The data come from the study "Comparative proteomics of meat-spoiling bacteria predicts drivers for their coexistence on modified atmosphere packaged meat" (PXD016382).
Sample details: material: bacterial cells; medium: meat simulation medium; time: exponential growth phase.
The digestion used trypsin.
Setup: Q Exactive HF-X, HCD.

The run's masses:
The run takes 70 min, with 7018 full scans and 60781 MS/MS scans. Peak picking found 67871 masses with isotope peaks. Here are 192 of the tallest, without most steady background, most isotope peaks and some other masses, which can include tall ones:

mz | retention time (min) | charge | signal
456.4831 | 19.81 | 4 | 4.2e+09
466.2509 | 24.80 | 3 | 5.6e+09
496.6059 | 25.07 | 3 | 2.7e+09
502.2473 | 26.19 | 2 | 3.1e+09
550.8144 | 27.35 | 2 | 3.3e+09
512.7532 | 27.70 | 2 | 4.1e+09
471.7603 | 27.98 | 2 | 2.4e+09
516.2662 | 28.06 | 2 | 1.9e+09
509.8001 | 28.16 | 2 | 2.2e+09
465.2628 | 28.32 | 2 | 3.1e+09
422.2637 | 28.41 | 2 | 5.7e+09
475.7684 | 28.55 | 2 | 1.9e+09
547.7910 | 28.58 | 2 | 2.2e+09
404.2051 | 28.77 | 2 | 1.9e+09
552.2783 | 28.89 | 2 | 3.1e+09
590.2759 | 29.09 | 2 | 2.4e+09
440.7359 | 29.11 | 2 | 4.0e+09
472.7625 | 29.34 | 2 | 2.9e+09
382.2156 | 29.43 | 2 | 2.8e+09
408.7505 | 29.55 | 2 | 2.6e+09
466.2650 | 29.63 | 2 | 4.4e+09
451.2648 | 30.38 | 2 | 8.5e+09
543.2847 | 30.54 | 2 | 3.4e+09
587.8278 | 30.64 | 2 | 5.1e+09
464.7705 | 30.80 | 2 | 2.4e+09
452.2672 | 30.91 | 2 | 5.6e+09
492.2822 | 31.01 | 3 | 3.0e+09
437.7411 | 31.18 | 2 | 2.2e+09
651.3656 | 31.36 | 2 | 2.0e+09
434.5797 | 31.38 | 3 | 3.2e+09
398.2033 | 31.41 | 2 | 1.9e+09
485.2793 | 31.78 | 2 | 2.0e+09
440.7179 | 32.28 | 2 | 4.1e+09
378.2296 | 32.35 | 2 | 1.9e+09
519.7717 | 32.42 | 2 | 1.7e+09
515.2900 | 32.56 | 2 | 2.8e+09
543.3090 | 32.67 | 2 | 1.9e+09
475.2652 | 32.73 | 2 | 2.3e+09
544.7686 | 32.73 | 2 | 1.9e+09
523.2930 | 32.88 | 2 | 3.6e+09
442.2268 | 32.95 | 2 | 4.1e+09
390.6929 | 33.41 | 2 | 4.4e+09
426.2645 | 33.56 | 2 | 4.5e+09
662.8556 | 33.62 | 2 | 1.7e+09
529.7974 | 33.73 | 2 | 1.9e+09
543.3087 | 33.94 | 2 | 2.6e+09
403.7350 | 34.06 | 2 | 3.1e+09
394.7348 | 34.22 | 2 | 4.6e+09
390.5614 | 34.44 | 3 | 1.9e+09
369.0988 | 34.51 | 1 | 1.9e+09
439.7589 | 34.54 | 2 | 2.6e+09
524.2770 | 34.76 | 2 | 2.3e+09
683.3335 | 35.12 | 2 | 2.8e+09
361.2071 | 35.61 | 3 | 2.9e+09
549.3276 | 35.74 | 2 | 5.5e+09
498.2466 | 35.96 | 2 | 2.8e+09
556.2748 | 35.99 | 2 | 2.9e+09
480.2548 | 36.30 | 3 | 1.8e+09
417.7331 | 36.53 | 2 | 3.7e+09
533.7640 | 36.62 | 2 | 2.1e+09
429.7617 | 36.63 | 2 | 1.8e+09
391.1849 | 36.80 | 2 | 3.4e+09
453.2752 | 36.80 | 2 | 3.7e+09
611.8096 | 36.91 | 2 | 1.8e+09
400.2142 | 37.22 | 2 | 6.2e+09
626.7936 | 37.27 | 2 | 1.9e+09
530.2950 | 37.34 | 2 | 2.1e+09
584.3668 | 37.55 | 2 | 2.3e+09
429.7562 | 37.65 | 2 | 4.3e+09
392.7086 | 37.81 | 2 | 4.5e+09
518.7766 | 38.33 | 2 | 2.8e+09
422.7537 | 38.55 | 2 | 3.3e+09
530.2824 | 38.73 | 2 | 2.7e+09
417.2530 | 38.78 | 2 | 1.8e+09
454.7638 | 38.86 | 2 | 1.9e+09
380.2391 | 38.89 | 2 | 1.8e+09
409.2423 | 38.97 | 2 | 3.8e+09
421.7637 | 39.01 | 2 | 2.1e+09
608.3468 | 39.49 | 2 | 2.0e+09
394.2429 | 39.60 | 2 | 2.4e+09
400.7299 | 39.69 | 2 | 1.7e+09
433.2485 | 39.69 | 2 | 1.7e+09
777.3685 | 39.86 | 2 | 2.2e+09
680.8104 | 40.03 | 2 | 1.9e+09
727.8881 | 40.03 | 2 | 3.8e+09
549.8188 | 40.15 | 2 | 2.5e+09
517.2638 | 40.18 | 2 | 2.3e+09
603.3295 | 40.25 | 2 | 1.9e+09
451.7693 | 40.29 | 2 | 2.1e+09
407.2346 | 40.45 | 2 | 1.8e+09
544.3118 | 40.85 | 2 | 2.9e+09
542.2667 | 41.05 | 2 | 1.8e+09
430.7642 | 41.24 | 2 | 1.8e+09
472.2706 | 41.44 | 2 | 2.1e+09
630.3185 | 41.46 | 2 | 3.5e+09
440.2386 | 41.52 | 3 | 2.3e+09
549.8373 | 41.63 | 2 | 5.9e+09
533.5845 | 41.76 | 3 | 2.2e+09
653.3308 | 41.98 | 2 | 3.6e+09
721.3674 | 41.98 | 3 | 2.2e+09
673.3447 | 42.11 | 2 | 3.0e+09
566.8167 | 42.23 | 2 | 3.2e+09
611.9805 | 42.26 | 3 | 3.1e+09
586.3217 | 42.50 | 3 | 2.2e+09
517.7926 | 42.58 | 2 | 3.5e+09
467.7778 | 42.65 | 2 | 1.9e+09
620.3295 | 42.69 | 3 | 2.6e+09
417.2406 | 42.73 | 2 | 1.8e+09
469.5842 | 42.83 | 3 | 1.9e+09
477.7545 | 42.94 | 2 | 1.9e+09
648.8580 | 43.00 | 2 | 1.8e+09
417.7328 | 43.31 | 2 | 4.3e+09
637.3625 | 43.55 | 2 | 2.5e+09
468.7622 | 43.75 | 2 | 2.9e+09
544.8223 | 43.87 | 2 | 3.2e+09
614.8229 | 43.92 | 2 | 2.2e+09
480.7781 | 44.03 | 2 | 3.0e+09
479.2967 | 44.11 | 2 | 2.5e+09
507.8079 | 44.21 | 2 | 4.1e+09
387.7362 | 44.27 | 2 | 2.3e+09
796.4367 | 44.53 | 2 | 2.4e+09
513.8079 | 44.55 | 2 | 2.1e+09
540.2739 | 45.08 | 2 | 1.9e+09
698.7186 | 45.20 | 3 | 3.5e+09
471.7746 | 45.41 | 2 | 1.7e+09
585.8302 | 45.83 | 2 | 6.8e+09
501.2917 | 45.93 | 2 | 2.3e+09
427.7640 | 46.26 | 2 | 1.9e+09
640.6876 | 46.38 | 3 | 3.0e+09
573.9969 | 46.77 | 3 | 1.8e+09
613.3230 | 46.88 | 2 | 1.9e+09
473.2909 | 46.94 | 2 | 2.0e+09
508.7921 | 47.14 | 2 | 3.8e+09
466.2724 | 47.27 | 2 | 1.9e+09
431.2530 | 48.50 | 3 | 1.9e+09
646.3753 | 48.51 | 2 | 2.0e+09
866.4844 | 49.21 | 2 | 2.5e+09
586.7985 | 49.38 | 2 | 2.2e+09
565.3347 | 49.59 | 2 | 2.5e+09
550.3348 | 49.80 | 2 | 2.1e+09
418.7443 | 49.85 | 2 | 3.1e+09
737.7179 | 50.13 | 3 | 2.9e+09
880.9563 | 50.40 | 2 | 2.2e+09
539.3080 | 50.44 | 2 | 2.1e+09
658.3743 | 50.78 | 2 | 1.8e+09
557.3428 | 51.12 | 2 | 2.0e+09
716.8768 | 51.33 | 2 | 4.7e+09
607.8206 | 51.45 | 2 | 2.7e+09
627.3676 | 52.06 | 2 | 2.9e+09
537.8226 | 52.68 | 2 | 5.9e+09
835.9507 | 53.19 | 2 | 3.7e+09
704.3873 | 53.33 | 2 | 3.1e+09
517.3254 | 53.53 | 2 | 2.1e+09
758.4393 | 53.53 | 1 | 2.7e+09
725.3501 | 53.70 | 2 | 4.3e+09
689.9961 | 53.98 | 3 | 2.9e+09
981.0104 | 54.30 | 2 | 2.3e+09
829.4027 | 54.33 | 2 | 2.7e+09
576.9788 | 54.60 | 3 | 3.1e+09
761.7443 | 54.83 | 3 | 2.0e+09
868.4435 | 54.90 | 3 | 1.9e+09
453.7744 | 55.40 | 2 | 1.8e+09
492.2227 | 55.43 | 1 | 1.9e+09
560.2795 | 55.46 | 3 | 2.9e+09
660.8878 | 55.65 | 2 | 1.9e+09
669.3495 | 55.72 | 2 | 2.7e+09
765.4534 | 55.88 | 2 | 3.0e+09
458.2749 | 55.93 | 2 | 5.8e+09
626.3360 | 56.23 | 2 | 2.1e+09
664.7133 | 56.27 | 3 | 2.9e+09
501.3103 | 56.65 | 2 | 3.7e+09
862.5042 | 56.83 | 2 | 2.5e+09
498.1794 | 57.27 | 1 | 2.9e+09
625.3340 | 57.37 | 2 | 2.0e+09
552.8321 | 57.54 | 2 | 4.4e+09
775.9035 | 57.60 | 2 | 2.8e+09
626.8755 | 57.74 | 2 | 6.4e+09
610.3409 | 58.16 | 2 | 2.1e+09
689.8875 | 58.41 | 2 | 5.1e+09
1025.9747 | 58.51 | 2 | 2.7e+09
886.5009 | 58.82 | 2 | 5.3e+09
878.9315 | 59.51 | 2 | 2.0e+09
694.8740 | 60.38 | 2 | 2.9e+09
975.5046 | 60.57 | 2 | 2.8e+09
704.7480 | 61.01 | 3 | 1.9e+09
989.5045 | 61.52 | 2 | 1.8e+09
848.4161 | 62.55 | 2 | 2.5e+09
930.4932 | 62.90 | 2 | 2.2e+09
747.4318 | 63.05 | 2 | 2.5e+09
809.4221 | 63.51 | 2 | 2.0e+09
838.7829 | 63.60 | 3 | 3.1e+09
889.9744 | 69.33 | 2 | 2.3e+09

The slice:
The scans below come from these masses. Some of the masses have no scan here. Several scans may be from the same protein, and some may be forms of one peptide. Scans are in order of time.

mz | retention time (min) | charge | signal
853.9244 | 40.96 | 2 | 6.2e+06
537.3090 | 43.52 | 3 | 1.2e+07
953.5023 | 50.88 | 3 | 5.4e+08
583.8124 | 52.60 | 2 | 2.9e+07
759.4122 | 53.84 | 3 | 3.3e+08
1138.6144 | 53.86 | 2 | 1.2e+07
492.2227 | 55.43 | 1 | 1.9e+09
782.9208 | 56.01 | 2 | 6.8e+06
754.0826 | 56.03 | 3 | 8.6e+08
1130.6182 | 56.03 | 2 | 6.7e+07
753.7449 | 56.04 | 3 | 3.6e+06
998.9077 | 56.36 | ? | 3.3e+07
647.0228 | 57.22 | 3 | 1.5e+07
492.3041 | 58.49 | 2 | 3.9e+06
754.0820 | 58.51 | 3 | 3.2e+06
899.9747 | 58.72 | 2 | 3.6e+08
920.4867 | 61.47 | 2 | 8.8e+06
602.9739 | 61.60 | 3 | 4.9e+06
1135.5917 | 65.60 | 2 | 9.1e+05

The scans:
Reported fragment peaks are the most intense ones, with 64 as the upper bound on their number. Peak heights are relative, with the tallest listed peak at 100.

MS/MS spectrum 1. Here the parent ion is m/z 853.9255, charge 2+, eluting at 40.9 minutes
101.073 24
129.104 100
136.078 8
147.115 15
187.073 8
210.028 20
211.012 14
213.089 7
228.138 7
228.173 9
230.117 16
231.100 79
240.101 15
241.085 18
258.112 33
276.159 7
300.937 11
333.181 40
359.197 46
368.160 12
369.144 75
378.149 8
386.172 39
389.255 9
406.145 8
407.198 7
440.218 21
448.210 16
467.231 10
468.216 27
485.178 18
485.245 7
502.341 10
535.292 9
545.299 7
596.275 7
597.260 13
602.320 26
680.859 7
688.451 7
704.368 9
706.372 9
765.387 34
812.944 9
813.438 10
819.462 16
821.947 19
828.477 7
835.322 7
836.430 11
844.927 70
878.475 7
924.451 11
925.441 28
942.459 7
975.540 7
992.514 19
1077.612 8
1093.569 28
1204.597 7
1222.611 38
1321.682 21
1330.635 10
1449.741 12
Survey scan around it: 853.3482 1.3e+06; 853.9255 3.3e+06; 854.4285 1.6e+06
Best hit: QEQVETNIYGSVKPD [99%]
Source protein: Aldehyde-alcohol dehydrogenase (adhE, A0ABS7V234)
Identified fragments: 101.073 a1 | 136.078 Imm-Y | 213.089 y2-H2O | 228.138 int QV | 228.173 int VK | 230.117 a2 | 231.100 y2 | 240.101 b2-H2O | 241.085 b2-NH3 | 258.112 b2 | 359.197 y3 | 368.160 b3-H2O | 369.144 b3-NH3 | 386.172 b3 | 407.198 int YGSV | 467.231 b4-H2O | 468.216 b4-NH3 | 485.245 b4 | 545.299 y5 | 596.275 b5-H2O | 597.260 b5-NH3 | 602.320 y6 | 765.387 y7 | 844.927 precursor-H2O++ | 878.475 y8 | 924.451 b8-H2O | 925.441 b8-NH3 | 942.459 b8 | 992.514 y9 | 1093.569 y10 | 1204.597 y11-H2O | 1222.611 y11 | 1321.682 y12 | 1330.635 b12-H2O | 1449.741 y13

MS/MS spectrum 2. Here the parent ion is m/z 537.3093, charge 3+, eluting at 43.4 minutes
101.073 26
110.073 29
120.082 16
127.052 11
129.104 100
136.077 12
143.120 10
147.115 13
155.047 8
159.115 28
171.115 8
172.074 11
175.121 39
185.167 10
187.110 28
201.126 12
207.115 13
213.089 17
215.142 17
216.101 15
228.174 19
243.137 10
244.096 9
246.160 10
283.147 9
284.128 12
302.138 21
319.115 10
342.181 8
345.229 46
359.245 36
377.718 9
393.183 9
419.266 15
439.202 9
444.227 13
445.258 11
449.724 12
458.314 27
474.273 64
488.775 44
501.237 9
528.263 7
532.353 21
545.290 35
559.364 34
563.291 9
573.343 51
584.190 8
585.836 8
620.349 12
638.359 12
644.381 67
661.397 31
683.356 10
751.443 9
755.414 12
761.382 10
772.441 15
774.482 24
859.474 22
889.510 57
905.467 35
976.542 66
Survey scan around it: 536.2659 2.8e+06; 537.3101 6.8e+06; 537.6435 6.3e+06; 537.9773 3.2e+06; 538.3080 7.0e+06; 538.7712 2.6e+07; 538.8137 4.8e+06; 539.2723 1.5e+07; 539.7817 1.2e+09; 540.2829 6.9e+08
Best hit: VKPDPTLSQAVDIAR [99%]
Source protein: Aldehyde-alcohol dehydrogenase (adhE, A0ABS7V234)
Identified fragments: 101.073 Imm-Q | 175.121 y1 | 228.174 b2 | 246.160 y2 | 359.245 y3 | 377.718 y7-H2O++ | 474.273 y4 | 573.343 y5 | 585.836 y11++ | 620.349 b6-H2O | 638.359 b6 | 644.381 y6 | 751.443 b7 | 755.414 y7-NH3 | 772.441 y7 | 859.474 y8

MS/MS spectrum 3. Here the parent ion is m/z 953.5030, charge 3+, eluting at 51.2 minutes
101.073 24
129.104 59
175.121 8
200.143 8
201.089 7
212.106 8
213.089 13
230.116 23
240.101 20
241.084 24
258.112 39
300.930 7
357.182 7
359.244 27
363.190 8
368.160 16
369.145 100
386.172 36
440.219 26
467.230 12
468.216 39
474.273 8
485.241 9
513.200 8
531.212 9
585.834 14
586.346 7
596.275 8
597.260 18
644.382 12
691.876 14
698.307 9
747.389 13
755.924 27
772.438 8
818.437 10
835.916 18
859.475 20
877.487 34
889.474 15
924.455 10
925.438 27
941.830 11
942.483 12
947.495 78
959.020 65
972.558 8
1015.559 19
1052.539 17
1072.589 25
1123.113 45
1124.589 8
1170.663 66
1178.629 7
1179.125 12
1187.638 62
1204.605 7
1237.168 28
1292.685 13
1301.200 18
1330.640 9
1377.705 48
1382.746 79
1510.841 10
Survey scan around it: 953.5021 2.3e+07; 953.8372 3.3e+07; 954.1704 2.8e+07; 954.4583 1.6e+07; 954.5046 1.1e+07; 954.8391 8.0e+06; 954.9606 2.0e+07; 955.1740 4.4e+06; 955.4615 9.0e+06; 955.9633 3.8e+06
Relative to scan 1, this peptide measures about 1151.65 Da heavier. Shared peaks include that scan's b2, b3 and b4. Shifted by that mass: scan 1's y2 to 1382.746 (y13 here), y3 to 1510.841 (y14 here).
Best hit: QEQVETNIYGSVKPDPTLSQAVDIAR [99%]
Source protein: Aldehyde-alcohol dehydrogenase (adhE, A0ABS7V234)
Identified fragments: 101.073 a1 | 175.121 y1 | 213.089 int PD | 230.116 a2 | 240.101 b2-H2O | 241.084 b2-NH3 | 258.112 b2 | 357.182 int EQV | 359.244 y3 | 368.160 b3-H2O | 369.145 b3-NH3 | 386.172 b3 | 467.230 b4-H2O | 468.216 b4-NH3 | 474.273 y4 | 485.241 b4 | 585.834 y11++ | 596.275 b5-H2O | 597.260 b5-NH3 | 644.382 y6 | 691.876 y13++ | 698.307 b6-NH3 | 755.924 y14++ | 772.438 y7 | 835.916 b15-H2O++ | 859.475 y8 | 877.487 y17++ | 924.455 b8-H2O | 925.438 b8-NH3 | 947.495 precursor-H2O+++ | 959.020 y18++ | 972.558 y9 | 1015.559 y19++ | 1072.589 y20++ | 1123.113 y21++ | 1170.663 y11 | 1178.629 y22-H2O++ | 1179.125 y22-NH3++ | 1187.638 y22++ | 1237.168 y23++ | 1292.685 y24-NH3++ | 1301.200 y24++ | 1330.640 b12-H2O | 1382.746 y13 | 1510.841 y14
Further peaks fit a co-eluting peptide: AEDTNPDLYAAVDAVSEK, charge 2, m/z 954.46; its peaks: 201.089 b2 | 363.190 y3 | 531.212 b5 | 818.437 y8 | 889.474 y9 | 1052.539 y10 | 1377.705 y13

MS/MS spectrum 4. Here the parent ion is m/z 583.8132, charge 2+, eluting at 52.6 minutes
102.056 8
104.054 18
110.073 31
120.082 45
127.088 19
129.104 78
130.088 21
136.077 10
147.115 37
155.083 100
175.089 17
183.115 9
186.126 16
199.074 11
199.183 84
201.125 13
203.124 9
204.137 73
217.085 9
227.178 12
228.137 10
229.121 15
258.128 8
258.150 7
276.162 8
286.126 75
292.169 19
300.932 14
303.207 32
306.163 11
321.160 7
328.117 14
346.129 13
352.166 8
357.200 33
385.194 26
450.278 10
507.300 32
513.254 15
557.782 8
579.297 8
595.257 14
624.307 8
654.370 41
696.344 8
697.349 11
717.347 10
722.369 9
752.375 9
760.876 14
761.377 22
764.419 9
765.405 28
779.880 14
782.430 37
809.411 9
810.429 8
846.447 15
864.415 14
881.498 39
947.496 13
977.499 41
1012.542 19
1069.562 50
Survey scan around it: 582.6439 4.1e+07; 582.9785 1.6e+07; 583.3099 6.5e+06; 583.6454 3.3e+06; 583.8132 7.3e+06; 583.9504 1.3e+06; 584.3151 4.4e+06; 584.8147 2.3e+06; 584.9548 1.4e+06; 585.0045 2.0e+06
Best hit: PGMVQFGFVGK [99%]
Source protein: Aldehyde-alcohol dehydrogenase (adhE, A0ABS7V234)
Identified fragments: 104.054 Imm-M | 120.082 Imm-F | 127.088 a2 | 129.104 y1-H2O | 130.088 y1-NH3 | 147.115 y1 | 155.083 b2 | 186.126 y2-H2O | 204.137 y2 | 228.137 int VQ | 258.128 a3 | 286.126 b3 | 303.207 y3 | 357.200 a4 | 385.194 b4 | 450.278 y4 | 507.300 y5 | 513.254 b5 | 654.370 y6 | 717.347 b7 | 765.405 y7-NH3 | 782.430 y7 | 864.415 b8 | 881.498 y8 | 1012.542 y9 | 1069.562 y10

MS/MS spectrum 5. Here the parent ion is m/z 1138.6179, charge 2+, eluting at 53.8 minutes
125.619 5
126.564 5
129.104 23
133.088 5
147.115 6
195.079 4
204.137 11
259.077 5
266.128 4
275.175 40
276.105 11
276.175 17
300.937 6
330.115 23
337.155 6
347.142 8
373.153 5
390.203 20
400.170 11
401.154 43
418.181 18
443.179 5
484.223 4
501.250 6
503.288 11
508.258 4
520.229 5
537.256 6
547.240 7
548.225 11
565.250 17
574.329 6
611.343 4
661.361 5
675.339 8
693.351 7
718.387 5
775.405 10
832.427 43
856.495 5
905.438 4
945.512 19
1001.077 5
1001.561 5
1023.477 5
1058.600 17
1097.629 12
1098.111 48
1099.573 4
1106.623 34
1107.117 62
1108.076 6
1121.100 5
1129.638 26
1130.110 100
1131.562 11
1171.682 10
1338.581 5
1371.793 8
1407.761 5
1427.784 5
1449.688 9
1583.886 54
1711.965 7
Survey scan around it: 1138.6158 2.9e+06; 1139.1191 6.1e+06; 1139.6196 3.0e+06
Best hit: QM[Oxidation]AAFKPDTVILLGGGSALDAGK [99%]
Source protein: Aldehyde-alcohol dehydrogenase (adhE, A0ABS7V234)
Identified fragments: 129.104 y1-H2O | 147.115 y1 | 204.137 y2 | 259.077 b2-NH3 | 275.175 y3 | 276.105 b2 | 276.175 int FK | 330.115 b3-NH3 | 347.142 b3 | 390.203 y4 | 400.170 b4-H2O | 401.154 b4-NH3 | 418.181 b4 | 501.250 b5-CH4SO | 503.288 y5 | 537.256 a5 | 547.240 b5-H2O | 548.225 b5-NH3 | 565.250 b5 | 574.329 y6 | 661.361 y7 | 675.339 b6-H2O | 693.351 b6 | 718.387 y8 | 775.405 y9 | 832.427 y10 | 856.495 y18++ | 905.438 b8 | 945.512 y11 | 1058.600 y12 | 1106.623 precursor-CH4SO++ | 1107.117 precursor-CH4SO++ iso1 | 1130.110 precursor-NH3++ | 1171.682 y13 | 1371.793 y15 | 1427.784 b13-NH3 | 1583.886 y17

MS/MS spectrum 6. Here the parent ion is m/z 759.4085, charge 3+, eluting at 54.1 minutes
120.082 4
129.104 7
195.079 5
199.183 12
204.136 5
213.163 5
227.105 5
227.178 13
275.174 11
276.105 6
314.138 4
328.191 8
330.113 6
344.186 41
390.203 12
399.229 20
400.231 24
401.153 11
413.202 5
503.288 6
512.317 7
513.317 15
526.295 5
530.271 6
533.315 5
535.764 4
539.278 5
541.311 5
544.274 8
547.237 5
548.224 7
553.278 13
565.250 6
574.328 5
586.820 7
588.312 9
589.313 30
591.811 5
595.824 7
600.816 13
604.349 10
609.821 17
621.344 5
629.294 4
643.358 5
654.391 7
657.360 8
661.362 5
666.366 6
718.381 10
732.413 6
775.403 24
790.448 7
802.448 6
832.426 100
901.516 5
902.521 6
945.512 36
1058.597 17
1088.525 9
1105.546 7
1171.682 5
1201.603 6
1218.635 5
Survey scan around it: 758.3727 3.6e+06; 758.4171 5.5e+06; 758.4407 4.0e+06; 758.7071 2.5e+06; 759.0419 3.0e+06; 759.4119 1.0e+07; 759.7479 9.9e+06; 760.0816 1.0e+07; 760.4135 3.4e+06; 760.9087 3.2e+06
Same neutral mass as scan 5, in a different charge state and at about the same time. The peaks in common include scan 5's y6, y7, y8, y9, y10, y11, y12 and y13.
Best hit: QM[Oxidation]AAFKPDTVILLGGGSALDAGK [90%]
Source protein: Aldehyde-alcohol dehydrogenase (adhE, A0ABS7V234)
Identified fragments: 120.082 Imm-F | 129.104 y1-H2O | 199.183 int IL-CO | 204.136 y2 | 213.163 int VI | 227.178 int IL | 275.174 y3 | 276.105 b2 | 314.138 int PDT | 330.113 b3-NH3 | 390.203 y4 | 401.153 b4-NH3 | 503.288 y5 | 526.295 int PDTVI | 544.274 b10-H2O++ | 547.237 b5-H2O | 548.224 b5-NH3 | 553.278 b10++ | 565.250 b5 | 574.328 y6 | 600.816 b11-H2O++ | 609.821 b11++ | 657.360 b12-H2O++ | 661.362 y7 | 666.366 b12++ | 718.381 y8 | 775.403 y9 | 832.426 y10 | 945.512 y11 | 1058.597 y12 | 1088.525 b10-NH3 | 1105.546 b10 | 1171.682 y13 | 1201.603 b11-NH3 | 1218.635 b11
Further peaks fit a co-eluting peptide: HQEILFDESSATESVASAVTR, charge 3, m/z 759.72; its peaks: 533.315 y5 | 604.349 y6 | 621.344 b5 | 790.448 y8

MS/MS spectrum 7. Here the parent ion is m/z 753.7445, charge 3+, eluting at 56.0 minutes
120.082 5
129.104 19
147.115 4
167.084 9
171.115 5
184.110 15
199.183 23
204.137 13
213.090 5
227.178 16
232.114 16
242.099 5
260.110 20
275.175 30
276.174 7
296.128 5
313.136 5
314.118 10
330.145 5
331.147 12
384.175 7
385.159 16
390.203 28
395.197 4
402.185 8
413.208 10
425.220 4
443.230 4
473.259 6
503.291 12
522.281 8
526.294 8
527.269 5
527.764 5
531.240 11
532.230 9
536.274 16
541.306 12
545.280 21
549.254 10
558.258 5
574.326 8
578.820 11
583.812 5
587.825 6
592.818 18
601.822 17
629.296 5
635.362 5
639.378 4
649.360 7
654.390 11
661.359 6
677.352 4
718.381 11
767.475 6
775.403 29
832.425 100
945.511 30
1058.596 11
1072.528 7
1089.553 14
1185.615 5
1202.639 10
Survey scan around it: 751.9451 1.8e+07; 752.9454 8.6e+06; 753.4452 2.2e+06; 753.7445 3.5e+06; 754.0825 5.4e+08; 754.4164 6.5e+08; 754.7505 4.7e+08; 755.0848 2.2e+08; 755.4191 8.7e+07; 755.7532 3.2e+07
Relative to scan 6, this peptide measures about 16.99 Da lighter. Shared peaks include scan 6's y5, y6, y7, y8, y9, y10, y11 and y12.
Best hit: [Gln->pyro-Glu]-QM[Oxidation]AAFKPDTVILLGGGSALDAGK [65%]; else [Gln->pyro-Glu]-QMAAFKP[Oxidation]DTVILLGGGSALDAGK [20%]
The fragments leave the site open.
Source protein: Aldehyde-alcohol dehydrogenase (adhE, A0ABS7V234)
Identified fragments for the leading candidate: 120.082 Imm-F | 129.104 y1-H2O | 147.115 y1 | 204.137 y2 | 275.175 y3 | 390.203 y4 | 413.208 int PDTV | 473.259 y11++ | 503.291 y5 | 526.294 int PDTVI | 574.326 y6 | 639.378 int PDTVIL | 661.359 y7 | 718.381 y8 | 775.403 y9 | 832.425 y10 | 945.511 y11 | 1058.596 y12

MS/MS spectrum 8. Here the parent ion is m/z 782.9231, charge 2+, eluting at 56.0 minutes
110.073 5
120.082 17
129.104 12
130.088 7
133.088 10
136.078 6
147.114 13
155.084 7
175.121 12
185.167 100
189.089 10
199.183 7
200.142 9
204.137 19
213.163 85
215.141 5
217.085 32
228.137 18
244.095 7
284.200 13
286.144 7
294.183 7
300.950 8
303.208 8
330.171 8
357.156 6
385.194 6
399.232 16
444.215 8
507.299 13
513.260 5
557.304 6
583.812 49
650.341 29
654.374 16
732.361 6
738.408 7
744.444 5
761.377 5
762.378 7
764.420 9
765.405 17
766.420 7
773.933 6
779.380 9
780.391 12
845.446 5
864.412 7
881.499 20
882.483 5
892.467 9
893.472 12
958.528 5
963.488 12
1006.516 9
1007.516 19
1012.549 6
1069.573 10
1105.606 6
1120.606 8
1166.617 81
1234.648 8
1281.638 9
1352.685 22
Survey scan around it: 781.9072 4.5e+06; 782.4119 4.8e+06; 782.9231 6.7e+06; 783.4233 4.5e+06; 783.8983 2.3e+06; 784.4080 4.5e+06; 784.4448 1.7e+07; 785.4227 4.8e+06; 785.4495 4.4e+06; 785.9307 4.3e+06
Relative to scan 4, this peptide measures about 398.22 Da heavier. Shared peaks include that scan's y1, y2, y3, y5, y6, y8, y9 and y10.
Best hit: IVADPGMVQFGFVGK [99%]
Source protein: Aldehyde-alcohol dehydrogenase (adhE, A0ABS7V234)
Identified fragments: 120.082 Imm-F | 129.104 y1-H2O | 130.088 y1-NH3 | 147.114 y1 | 155.084 int PG | 185.167 a2 | 200.142 int VQ-CO | 204.137 y2 | 213.163 b2 | 228.137 int VQ | 284.200 b3 | 286.144 int VAD | 303.208 y3 | 385.194 int PGMV | 399.232 b4 | 507.299 y5 | 583.812 y11++ | 654.374 y6 | 765.405 b8-H2O | 881.499 y8 | 893.472 b9-H2O | 1012.549 y9 | 1069.573 y10 | 1166.617 y11 | 1281.638 y12 | 1352.685 y13

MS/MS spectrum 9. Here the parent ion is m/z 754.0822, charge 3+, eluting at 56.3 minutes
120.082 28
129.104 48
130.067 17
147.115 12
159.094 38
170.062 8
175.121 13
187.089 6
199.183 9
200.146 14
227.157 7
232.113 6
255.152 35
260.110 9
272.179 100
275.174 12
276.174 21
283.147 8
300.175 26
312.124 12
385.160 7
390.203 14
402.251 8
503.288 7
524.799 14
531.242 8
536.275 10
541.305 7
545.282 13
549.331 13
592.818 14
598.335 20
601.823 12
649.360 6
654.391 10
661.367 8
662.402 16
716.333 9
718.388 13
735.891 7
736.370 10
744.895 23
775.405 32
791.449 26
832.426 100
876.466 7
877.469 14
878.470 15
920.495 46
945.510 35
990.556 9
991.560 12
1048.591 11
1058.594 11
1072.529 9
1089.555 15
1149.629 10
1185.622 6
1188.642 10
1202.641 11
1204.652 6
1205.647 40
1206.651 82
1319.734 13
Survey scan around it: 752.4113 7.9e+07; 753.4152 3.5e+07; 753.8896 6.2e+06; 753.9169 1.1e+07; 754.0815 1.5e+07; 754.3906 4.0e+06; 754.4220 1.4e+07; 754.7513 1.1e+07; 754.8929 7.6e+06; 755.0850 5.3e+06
Relative to scan 6, this peptide measures about 15.98 Da lighter. The peaks in common include that scan's y4, y5, y7, y8, y9, y10, y11 and y12. Moved by the same mass, divided by the ion's charge: that scan's b10 to 1089.555, b10++ to 545.282, b11 to 1202.641, b11++ to 601.823.
Best hit: QMAAFKPDTVILLGGGSALDAGK [90%]
Source protein: Aldehyde-alcohol dehydrogenase (adhE, A0ABS7V234)
Identified fragments: 120.082 Imm-F | 129.104 y1-H2O | 147.115 y1 | 187.089 y4-NH3++ | 232.113 a2 | 260.110 b2 | 275.174 y3 | 385.160 b4-NH3 | 390.203 y4 | 503.288 y5 | 531.242 b5-H2O | 536.275 b10-H2O++ | 545.282 b10++ | 592.818 b11-H2O++ | 601.823 b11++ | 649.360 b12-H2O++ | 661.367 y7 | 718.388 y8 | 775.405 y9 | 832.426 y10 | 945.510 y11 | 1058.594 y12 | 1072.529 b10-NH3 | 1089.555 b10 | 1185.622 b11-NH3 | 1202.641 b11

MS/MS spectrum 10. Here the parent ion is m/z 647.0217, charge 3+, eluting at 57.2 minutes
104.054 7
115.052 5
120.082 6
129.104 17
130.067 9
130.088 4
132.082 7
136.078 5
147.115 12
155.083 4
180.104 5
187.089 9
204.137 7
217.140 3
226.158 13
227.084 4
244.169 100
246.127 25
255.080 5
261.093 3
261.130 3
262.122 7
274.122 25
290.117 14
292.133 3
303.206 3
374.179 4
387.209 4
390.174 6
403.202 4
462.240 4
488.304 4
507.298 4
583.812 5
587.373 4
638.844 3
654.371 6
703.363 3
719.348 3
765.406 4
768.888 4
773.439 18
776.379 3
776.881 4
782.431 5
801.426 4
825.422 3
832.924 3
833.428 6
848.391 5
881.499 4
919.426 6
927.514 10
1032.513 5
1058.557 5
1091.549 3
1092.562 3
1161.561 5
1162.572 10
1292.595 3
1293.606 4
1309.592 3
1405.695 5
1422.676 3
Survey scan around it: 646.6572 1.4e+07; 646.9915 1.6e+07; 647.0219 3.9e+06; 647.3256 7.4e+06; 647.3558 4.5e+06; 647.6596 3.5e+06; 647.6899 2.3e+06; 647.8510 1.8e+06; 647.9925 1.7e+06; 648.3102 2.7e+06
Relative to scan 8, the neutral mass is about 374.21 Da heavier. Recurring here: scan 8's y1, y2, y3, y5, y6, y8 and y11++. Moved by the same mass: that scan's b2 to 587.373 (b5 here), b4 to 773.439 (b7 here).
Best hit: RAFIVADPGMVQFGFVGK [99%]
Source protein: Aldehyde-alcohol dehydrogenase (adhE, A0ABS7V234)
Identified fragments: 104.054 Imm-M | 120.082 Imm-F | 129.104 y1-H2O | 130.088 y1-NH3 | 147.115 y1 | 204.137 y2 | 303.206 y3 | 488.304 b4 | 507.298 y5 | 583.812 y11++ | 587.373 b5 | 654.371 y6 | 765.406 y7-NH3 | 773.439 b7 | 782.431 y7 | 881.499 y8 | 927.514 b9 | 1058.557 b10

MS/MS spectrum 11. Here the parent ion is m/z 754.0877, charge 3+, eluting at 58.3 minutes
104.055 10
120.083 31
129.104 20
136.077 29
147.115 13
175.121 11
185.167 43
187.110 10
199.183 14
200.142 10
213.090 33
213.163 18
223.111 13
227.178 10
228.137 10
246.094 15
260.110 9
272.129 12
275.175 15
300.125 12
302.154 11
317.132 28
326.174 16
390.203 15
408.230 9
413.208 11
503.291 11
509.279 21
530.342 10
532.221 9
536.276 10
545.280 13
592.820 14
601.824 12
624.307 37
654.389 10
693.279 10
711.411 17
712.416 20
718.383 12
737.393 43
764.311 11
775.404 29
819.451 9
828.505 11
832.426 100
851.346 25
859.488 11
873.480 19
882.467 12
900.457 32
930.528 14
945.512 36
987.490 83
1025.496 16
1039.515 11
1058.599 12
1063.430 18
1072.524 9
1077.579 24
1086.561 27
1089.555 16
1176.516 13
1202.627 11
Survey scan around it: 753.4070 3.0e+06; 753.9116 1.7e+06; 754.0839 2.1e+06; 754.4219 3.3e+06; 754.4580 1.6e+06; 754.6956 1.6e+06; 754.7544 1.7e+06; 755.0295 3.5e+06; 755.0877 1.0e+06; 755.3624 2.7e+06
Same precursor as scan 9, but 2 min later. The peaks in common include scan 9's y3, y4, y5, y8, y9, y10, y11 and y12.
Best hit: QMAAFKPDTVILLGGGSALDAGK [90%]
Source protein: Aldehyde-alcohol dehydrogenase (adhE, A0ABS7V234)
Identified fragments: 104.055 Imm-M | 120.083 Imm-F | 129.104 y1-H2O | 147.115 y1 | 187.110 y2-NH3 | 228.137 int LGG | 260.110 b2 | 275.175 y3 | 390.203 y4 | 413.208 int PDTV | 503.291 y5 | 536.276 b10-H2O++ | 545.280 b10++ | 592.820 b11-H2O++ | 601.824 b11++ | 718.383 y8 | 775.404 y9 | 832.426 y10 | 945.512 y11 | 1058.599 y12 | 1072.524 b10-NH3 | 1089.555 b10

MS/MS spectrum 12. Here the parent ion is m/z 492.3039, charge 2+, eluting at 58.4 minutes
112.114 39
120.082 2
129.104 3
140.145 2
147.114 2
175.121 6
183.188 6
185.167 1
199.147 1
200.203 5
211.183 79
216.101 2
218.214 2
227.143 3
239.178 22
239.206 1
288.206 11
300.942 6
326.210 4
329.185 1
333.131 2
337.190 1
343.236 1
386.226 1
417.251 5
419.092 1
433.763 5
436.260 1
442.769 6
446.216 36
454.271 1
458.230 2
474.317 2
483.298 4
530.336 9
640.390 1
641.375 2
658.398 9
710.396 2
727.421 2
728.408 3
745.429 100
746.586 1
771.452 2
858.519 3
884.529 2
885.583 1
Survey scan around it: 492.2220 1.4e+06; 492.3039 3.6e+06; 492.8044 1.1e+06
Best hit: [Delta:H(2)C(2)]-VLSQLELR [70%]; else something else [30%]
Source protein: Aldehyde-alcohol dehydrogenase (adhE, A0ABS7V234), if the peptide is right
Identified fragments: 175.121 y1 | 211.183 a2 | 216.101 int SQ | 239.178 b2 | 288.206 y2 | 326.210 b3 | 329.185 int LSQ | 417.251 y3 | 436.260 b4-H2O | 454.271 b4 | 458.230 int SQLE | 483.298 precursor-H2O++ | 530.336 y4 | 640.390 y5-H2O | 641.375 y5-NH3 | 658.398 y5 | 727.421 y6-H2O | 728.408 y6-NH3 | 745.429 y6 | 858.519 y7

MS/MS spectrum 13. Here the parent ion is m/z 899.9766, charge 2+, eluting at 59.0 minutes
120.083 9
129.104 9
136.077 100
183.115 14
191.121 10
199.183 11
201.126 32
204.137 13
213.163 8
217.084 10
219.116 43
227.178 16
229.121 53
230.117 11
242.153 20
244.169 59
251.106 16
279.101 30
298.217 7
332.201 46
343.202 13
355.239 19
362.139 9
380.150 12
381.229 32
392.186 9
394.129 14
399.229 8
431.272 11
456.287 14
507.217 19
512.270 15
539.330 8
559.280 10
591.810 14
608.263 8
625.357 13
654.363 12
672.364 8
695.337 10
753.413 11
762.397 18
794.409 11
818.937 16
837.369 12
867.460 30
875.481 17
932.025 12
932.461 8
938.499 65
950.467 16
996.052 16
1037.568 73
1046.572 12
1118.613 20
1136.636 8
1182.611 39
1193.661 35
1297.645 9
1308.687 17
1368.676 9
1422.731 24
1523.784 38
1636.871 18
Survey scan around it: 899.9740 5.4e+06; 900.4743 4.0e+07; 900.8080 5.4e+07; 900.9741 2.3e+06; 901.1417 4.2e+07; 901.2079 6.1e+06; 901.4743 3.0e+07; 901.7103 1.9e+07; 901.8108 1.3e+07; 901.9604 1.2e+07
Best hit: AFIVADPGM[Oxidation]VQFGFVGK [90%]
Source protein: Aldehyde-alcohol dehydrogenase (adhE, A0ABS7V234)
Identified fragments: 120.083 Imm-F | 129.104 y1-H2O | 191.121 a2 | 204.137 y2 | 219.116 b2 | 332.201 b3 | 431.272 b4 | 591.810 y11++ | 654.363 y6 | 1118.613 y11-CH4SO | 1182.611 y11 | 1297.645 y12 | 1368.676 y13
Further peaks fit a co-eluting peptide: LDYDTTGALLLTNDGVVANQLMHPK, charge 3, m/z 900.48; its peaks: 229.121 b2 | 244.169 y2 | 381.229 y3 | 392.186 b3 | 507.217 b4 | 512.270 y4 | 608.263 b5 | 625.357 y5 | 753.413 y6 | 837.369 b8 | 867.460 y7 | 938.499 y8 | 1037.568 y9 | 1136.636 y10 | 1193.661 y11 | 1308.687 y12 | 1422.731 y13 | 1523.784 y14 | 1636.871 y15

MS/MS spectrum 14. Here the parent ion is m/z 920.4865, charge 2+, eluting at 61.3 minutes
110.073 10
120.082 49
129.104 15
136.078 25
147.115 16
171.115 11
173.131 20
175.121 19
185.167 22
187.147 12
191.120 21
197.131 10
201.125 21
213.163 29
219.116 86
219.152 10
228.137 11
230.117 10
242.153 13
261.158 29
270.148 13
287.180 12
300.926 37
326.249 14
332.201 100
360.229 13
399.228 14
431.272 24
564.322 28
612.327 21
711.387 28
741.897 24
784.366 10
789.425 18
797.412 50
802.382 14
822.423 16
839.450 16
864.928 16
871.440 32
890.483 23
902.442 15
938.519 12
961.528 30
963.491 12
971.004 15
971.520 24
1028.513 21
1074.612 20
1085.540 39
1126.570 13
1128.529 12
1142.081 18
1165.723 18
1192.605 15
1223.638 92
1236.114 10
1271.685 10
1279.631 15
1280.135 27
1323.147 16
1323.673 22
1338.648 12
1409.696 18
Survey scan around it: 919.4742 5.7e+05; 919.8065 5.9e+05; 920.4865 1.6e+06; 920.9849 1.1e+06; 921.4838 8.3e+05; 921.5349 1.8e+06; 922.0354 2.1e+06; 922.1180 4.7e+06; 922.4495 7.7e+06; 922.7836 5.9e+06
Best hit: none found

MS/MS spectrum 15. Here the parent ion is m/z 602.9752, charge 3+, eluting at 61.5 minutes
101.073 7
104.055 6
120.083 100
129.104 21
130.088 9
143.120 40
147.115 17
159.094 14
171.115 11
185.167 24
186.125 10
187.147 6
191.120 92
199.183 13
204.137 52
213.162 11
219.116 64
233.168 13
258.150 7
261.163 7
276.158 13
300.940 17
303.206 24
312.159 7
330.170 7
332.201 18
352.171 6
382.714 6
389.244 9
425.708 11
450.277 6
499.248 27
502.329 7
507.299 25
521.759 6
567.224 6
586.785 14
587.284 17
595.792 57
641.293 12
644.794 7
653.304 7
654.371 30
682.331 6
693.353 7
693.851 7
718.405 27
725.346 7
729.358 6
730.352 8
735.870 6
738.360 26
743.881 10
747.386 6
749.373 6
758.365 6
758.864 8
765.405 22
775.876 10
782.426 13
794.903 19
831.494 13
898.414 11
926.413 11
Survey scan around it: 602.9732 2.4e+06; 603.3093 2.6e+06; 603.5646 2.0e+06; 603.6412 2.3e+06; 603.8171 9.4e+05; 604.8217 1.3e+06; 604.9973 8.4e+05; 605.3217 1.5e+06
Against scan 13, the neutral mass is about 7.97 Da heavier. Recurring here: scan 13's b2, b3, y2 and y6.
Best hit: AFIVADPGMVQFGFVGK with an aluminium ion in place of three protons (+23.958 Da) (unlocalised) [90%]
Source protein: Aldehyde-alcohol dehydrogenase (adhE, A0ABS7V234)
Identified fragments: 101.073 Imm-Q | 104.055 Imm-M | 120.083 Imm-F | 129.104 y1-H2O | 130.088 y1-NH3 | 143.120 int VA-CO | 147.115 y1 | 171.115 int VA | 185.167 int IV-CO | 186.125 y2-H2O | 191.120 a2 | 204.137 y2 | 213.162 int IV | 219.116 b2 | 233.168 int FI-CO | 261.163 int FI | 303.206 y3 | 332.201 b3 | 352.171 int FGF | 450.277 y4 | 507.299 y5 | 641.293 b6 | 644.794 y12-NH3++ | 653.304 y12++ | 654.371 y6 | 729.358 y14-H2O++ | 738.360 y14++ | 765.405 y7-NH3 | 782.426 y7 | 794.903 y15++ | 898.414 a9 | 926.413 b9

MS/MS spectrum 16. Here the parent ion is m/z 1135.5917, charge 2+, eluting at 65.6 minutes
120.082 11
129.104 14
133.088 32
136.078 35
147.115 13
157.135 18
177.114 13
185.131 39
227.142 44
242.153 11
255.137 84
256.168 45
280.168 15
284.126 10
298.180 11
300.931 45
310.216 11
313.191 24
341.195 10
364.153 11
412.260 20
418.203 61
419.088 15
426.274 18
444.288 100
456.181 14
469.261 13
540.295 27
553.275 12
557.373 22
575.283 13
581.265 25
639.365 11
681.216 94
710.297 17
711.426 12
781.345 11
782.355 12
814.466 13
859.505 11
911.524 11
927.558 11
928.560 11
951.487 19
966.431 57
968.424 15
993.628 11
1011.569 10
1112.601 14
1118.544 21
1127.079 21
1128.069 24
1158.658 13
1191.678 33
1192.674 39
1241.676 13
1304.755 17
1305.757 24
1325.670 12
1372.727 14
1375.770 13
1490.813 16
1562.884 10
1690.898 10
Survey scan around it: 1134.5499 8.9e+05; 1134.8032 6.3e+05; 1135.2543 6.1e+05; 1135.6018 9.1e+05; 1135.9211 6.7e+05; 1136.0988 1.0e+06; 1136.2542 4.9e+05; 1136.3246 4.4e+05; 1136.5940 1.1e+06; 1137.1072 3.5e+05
Best hit: [Delta:H(2)C(2)]-EVYYEANAITYLQELPSIK [90%]
Source protein: Aldehyde-alcohol dehydrogenase (adhE, A0ABS7V234)
Identified fragments: 129.104 y1-H2O | 136.078 Imm-Y | 147.115 y1 | 157.135 int AI-CO | 185.131 int AI | 227.142 a2 | 242.153 int LQ | 255.137 b2 | 280.168 int LPS-H2O | 298.180 int LPS | 364.153 int YEA | 418.203 b3 | 426.274 y4-H2O | 444.288 y4 | 456.181 int YYE | 553.275 a4 | 557.373 y5 | 581.265 b4 | 710.297 b5 | 781.345 b6 | 814.466 y7 | 927.558 y8 | 928.560 y8 iso1 | 966.431 b8 | 1127.079 precursor-NH3++ | 1191.678 y10 | 1192.674 y10 iso1 | 1304.755 y11 | 1305.757 y11 iso1 | 1375.770 y12

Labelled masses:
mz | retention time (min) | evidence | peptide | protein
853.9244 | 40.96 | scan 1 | QEQVETNIYGSVKPD | adhE
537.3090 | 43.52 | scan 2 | VKPDPTLSQAVDIAR | adhE
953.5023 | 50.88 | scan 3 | QEQVETNIYGSVKPDPTLSQAVDIAR | adhE
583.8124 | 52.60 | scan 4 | PGMVQFGFVGK | adhE
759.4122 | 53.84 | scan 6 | QM[Oxidation]AAFKPDTVILLGGGSALDAGK | adhE
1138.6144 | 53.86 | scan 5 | QM[Oxidation]AAFKPDTVILLGGGSALDAGK | adhE
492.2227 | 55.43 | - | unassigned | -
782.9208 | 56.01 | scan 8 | IVADPGMVQFGFVGK | adhE
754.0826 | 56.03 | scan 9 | QMAAFKPDTVILLGGGSALDAGK | adhE
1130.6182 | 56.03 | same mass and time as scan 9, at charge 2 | QMAAFKPDTVILLGGGSALDAGK | adhE
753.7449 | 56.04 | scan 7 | [Gln->pyro-Glu]-QM[Oxidation]AAFKPDTVILLGGGSALDAGK (site uncertain) | adhE
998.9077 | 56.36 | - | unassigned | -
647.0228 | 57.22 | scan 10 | RAFIVADPGMVQFGFVGK | adhE
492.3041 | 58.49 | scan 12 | [Delta:H(2)C(2)]-VLSQLELR (uncertain) | adhE, if the peptide is right
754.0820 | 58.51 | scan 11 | QMAAFKPDTVILLGGGSALDAGK | adhE
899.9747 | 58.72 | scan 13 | AFIVADPGM[Oxidation]VQFGFVGK | adhE
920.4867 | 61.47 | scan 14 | unassigned | -
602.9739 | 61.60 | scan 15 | AFIVADPGMVQFGFVGK with an aluminium ion in place of three protons (+23.958 Da); the site is not settled | adhE
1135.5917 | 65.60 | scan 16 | [Delta:H(2)C(2)]-EVYYEANAITYLQELPSIK | adhE

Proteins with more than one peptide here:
- Scans 1, 2, 3, 4, 5, 6, 7, 8, 9, 10, 11, 13, 15 and 16: 9 peptides of Aldehyde-alcohol dehydrogenase (adhE, A0ABS7V234). These scans cover residues 483-519 and 528-576 of its 900 residues. Scan 12 may belong here too.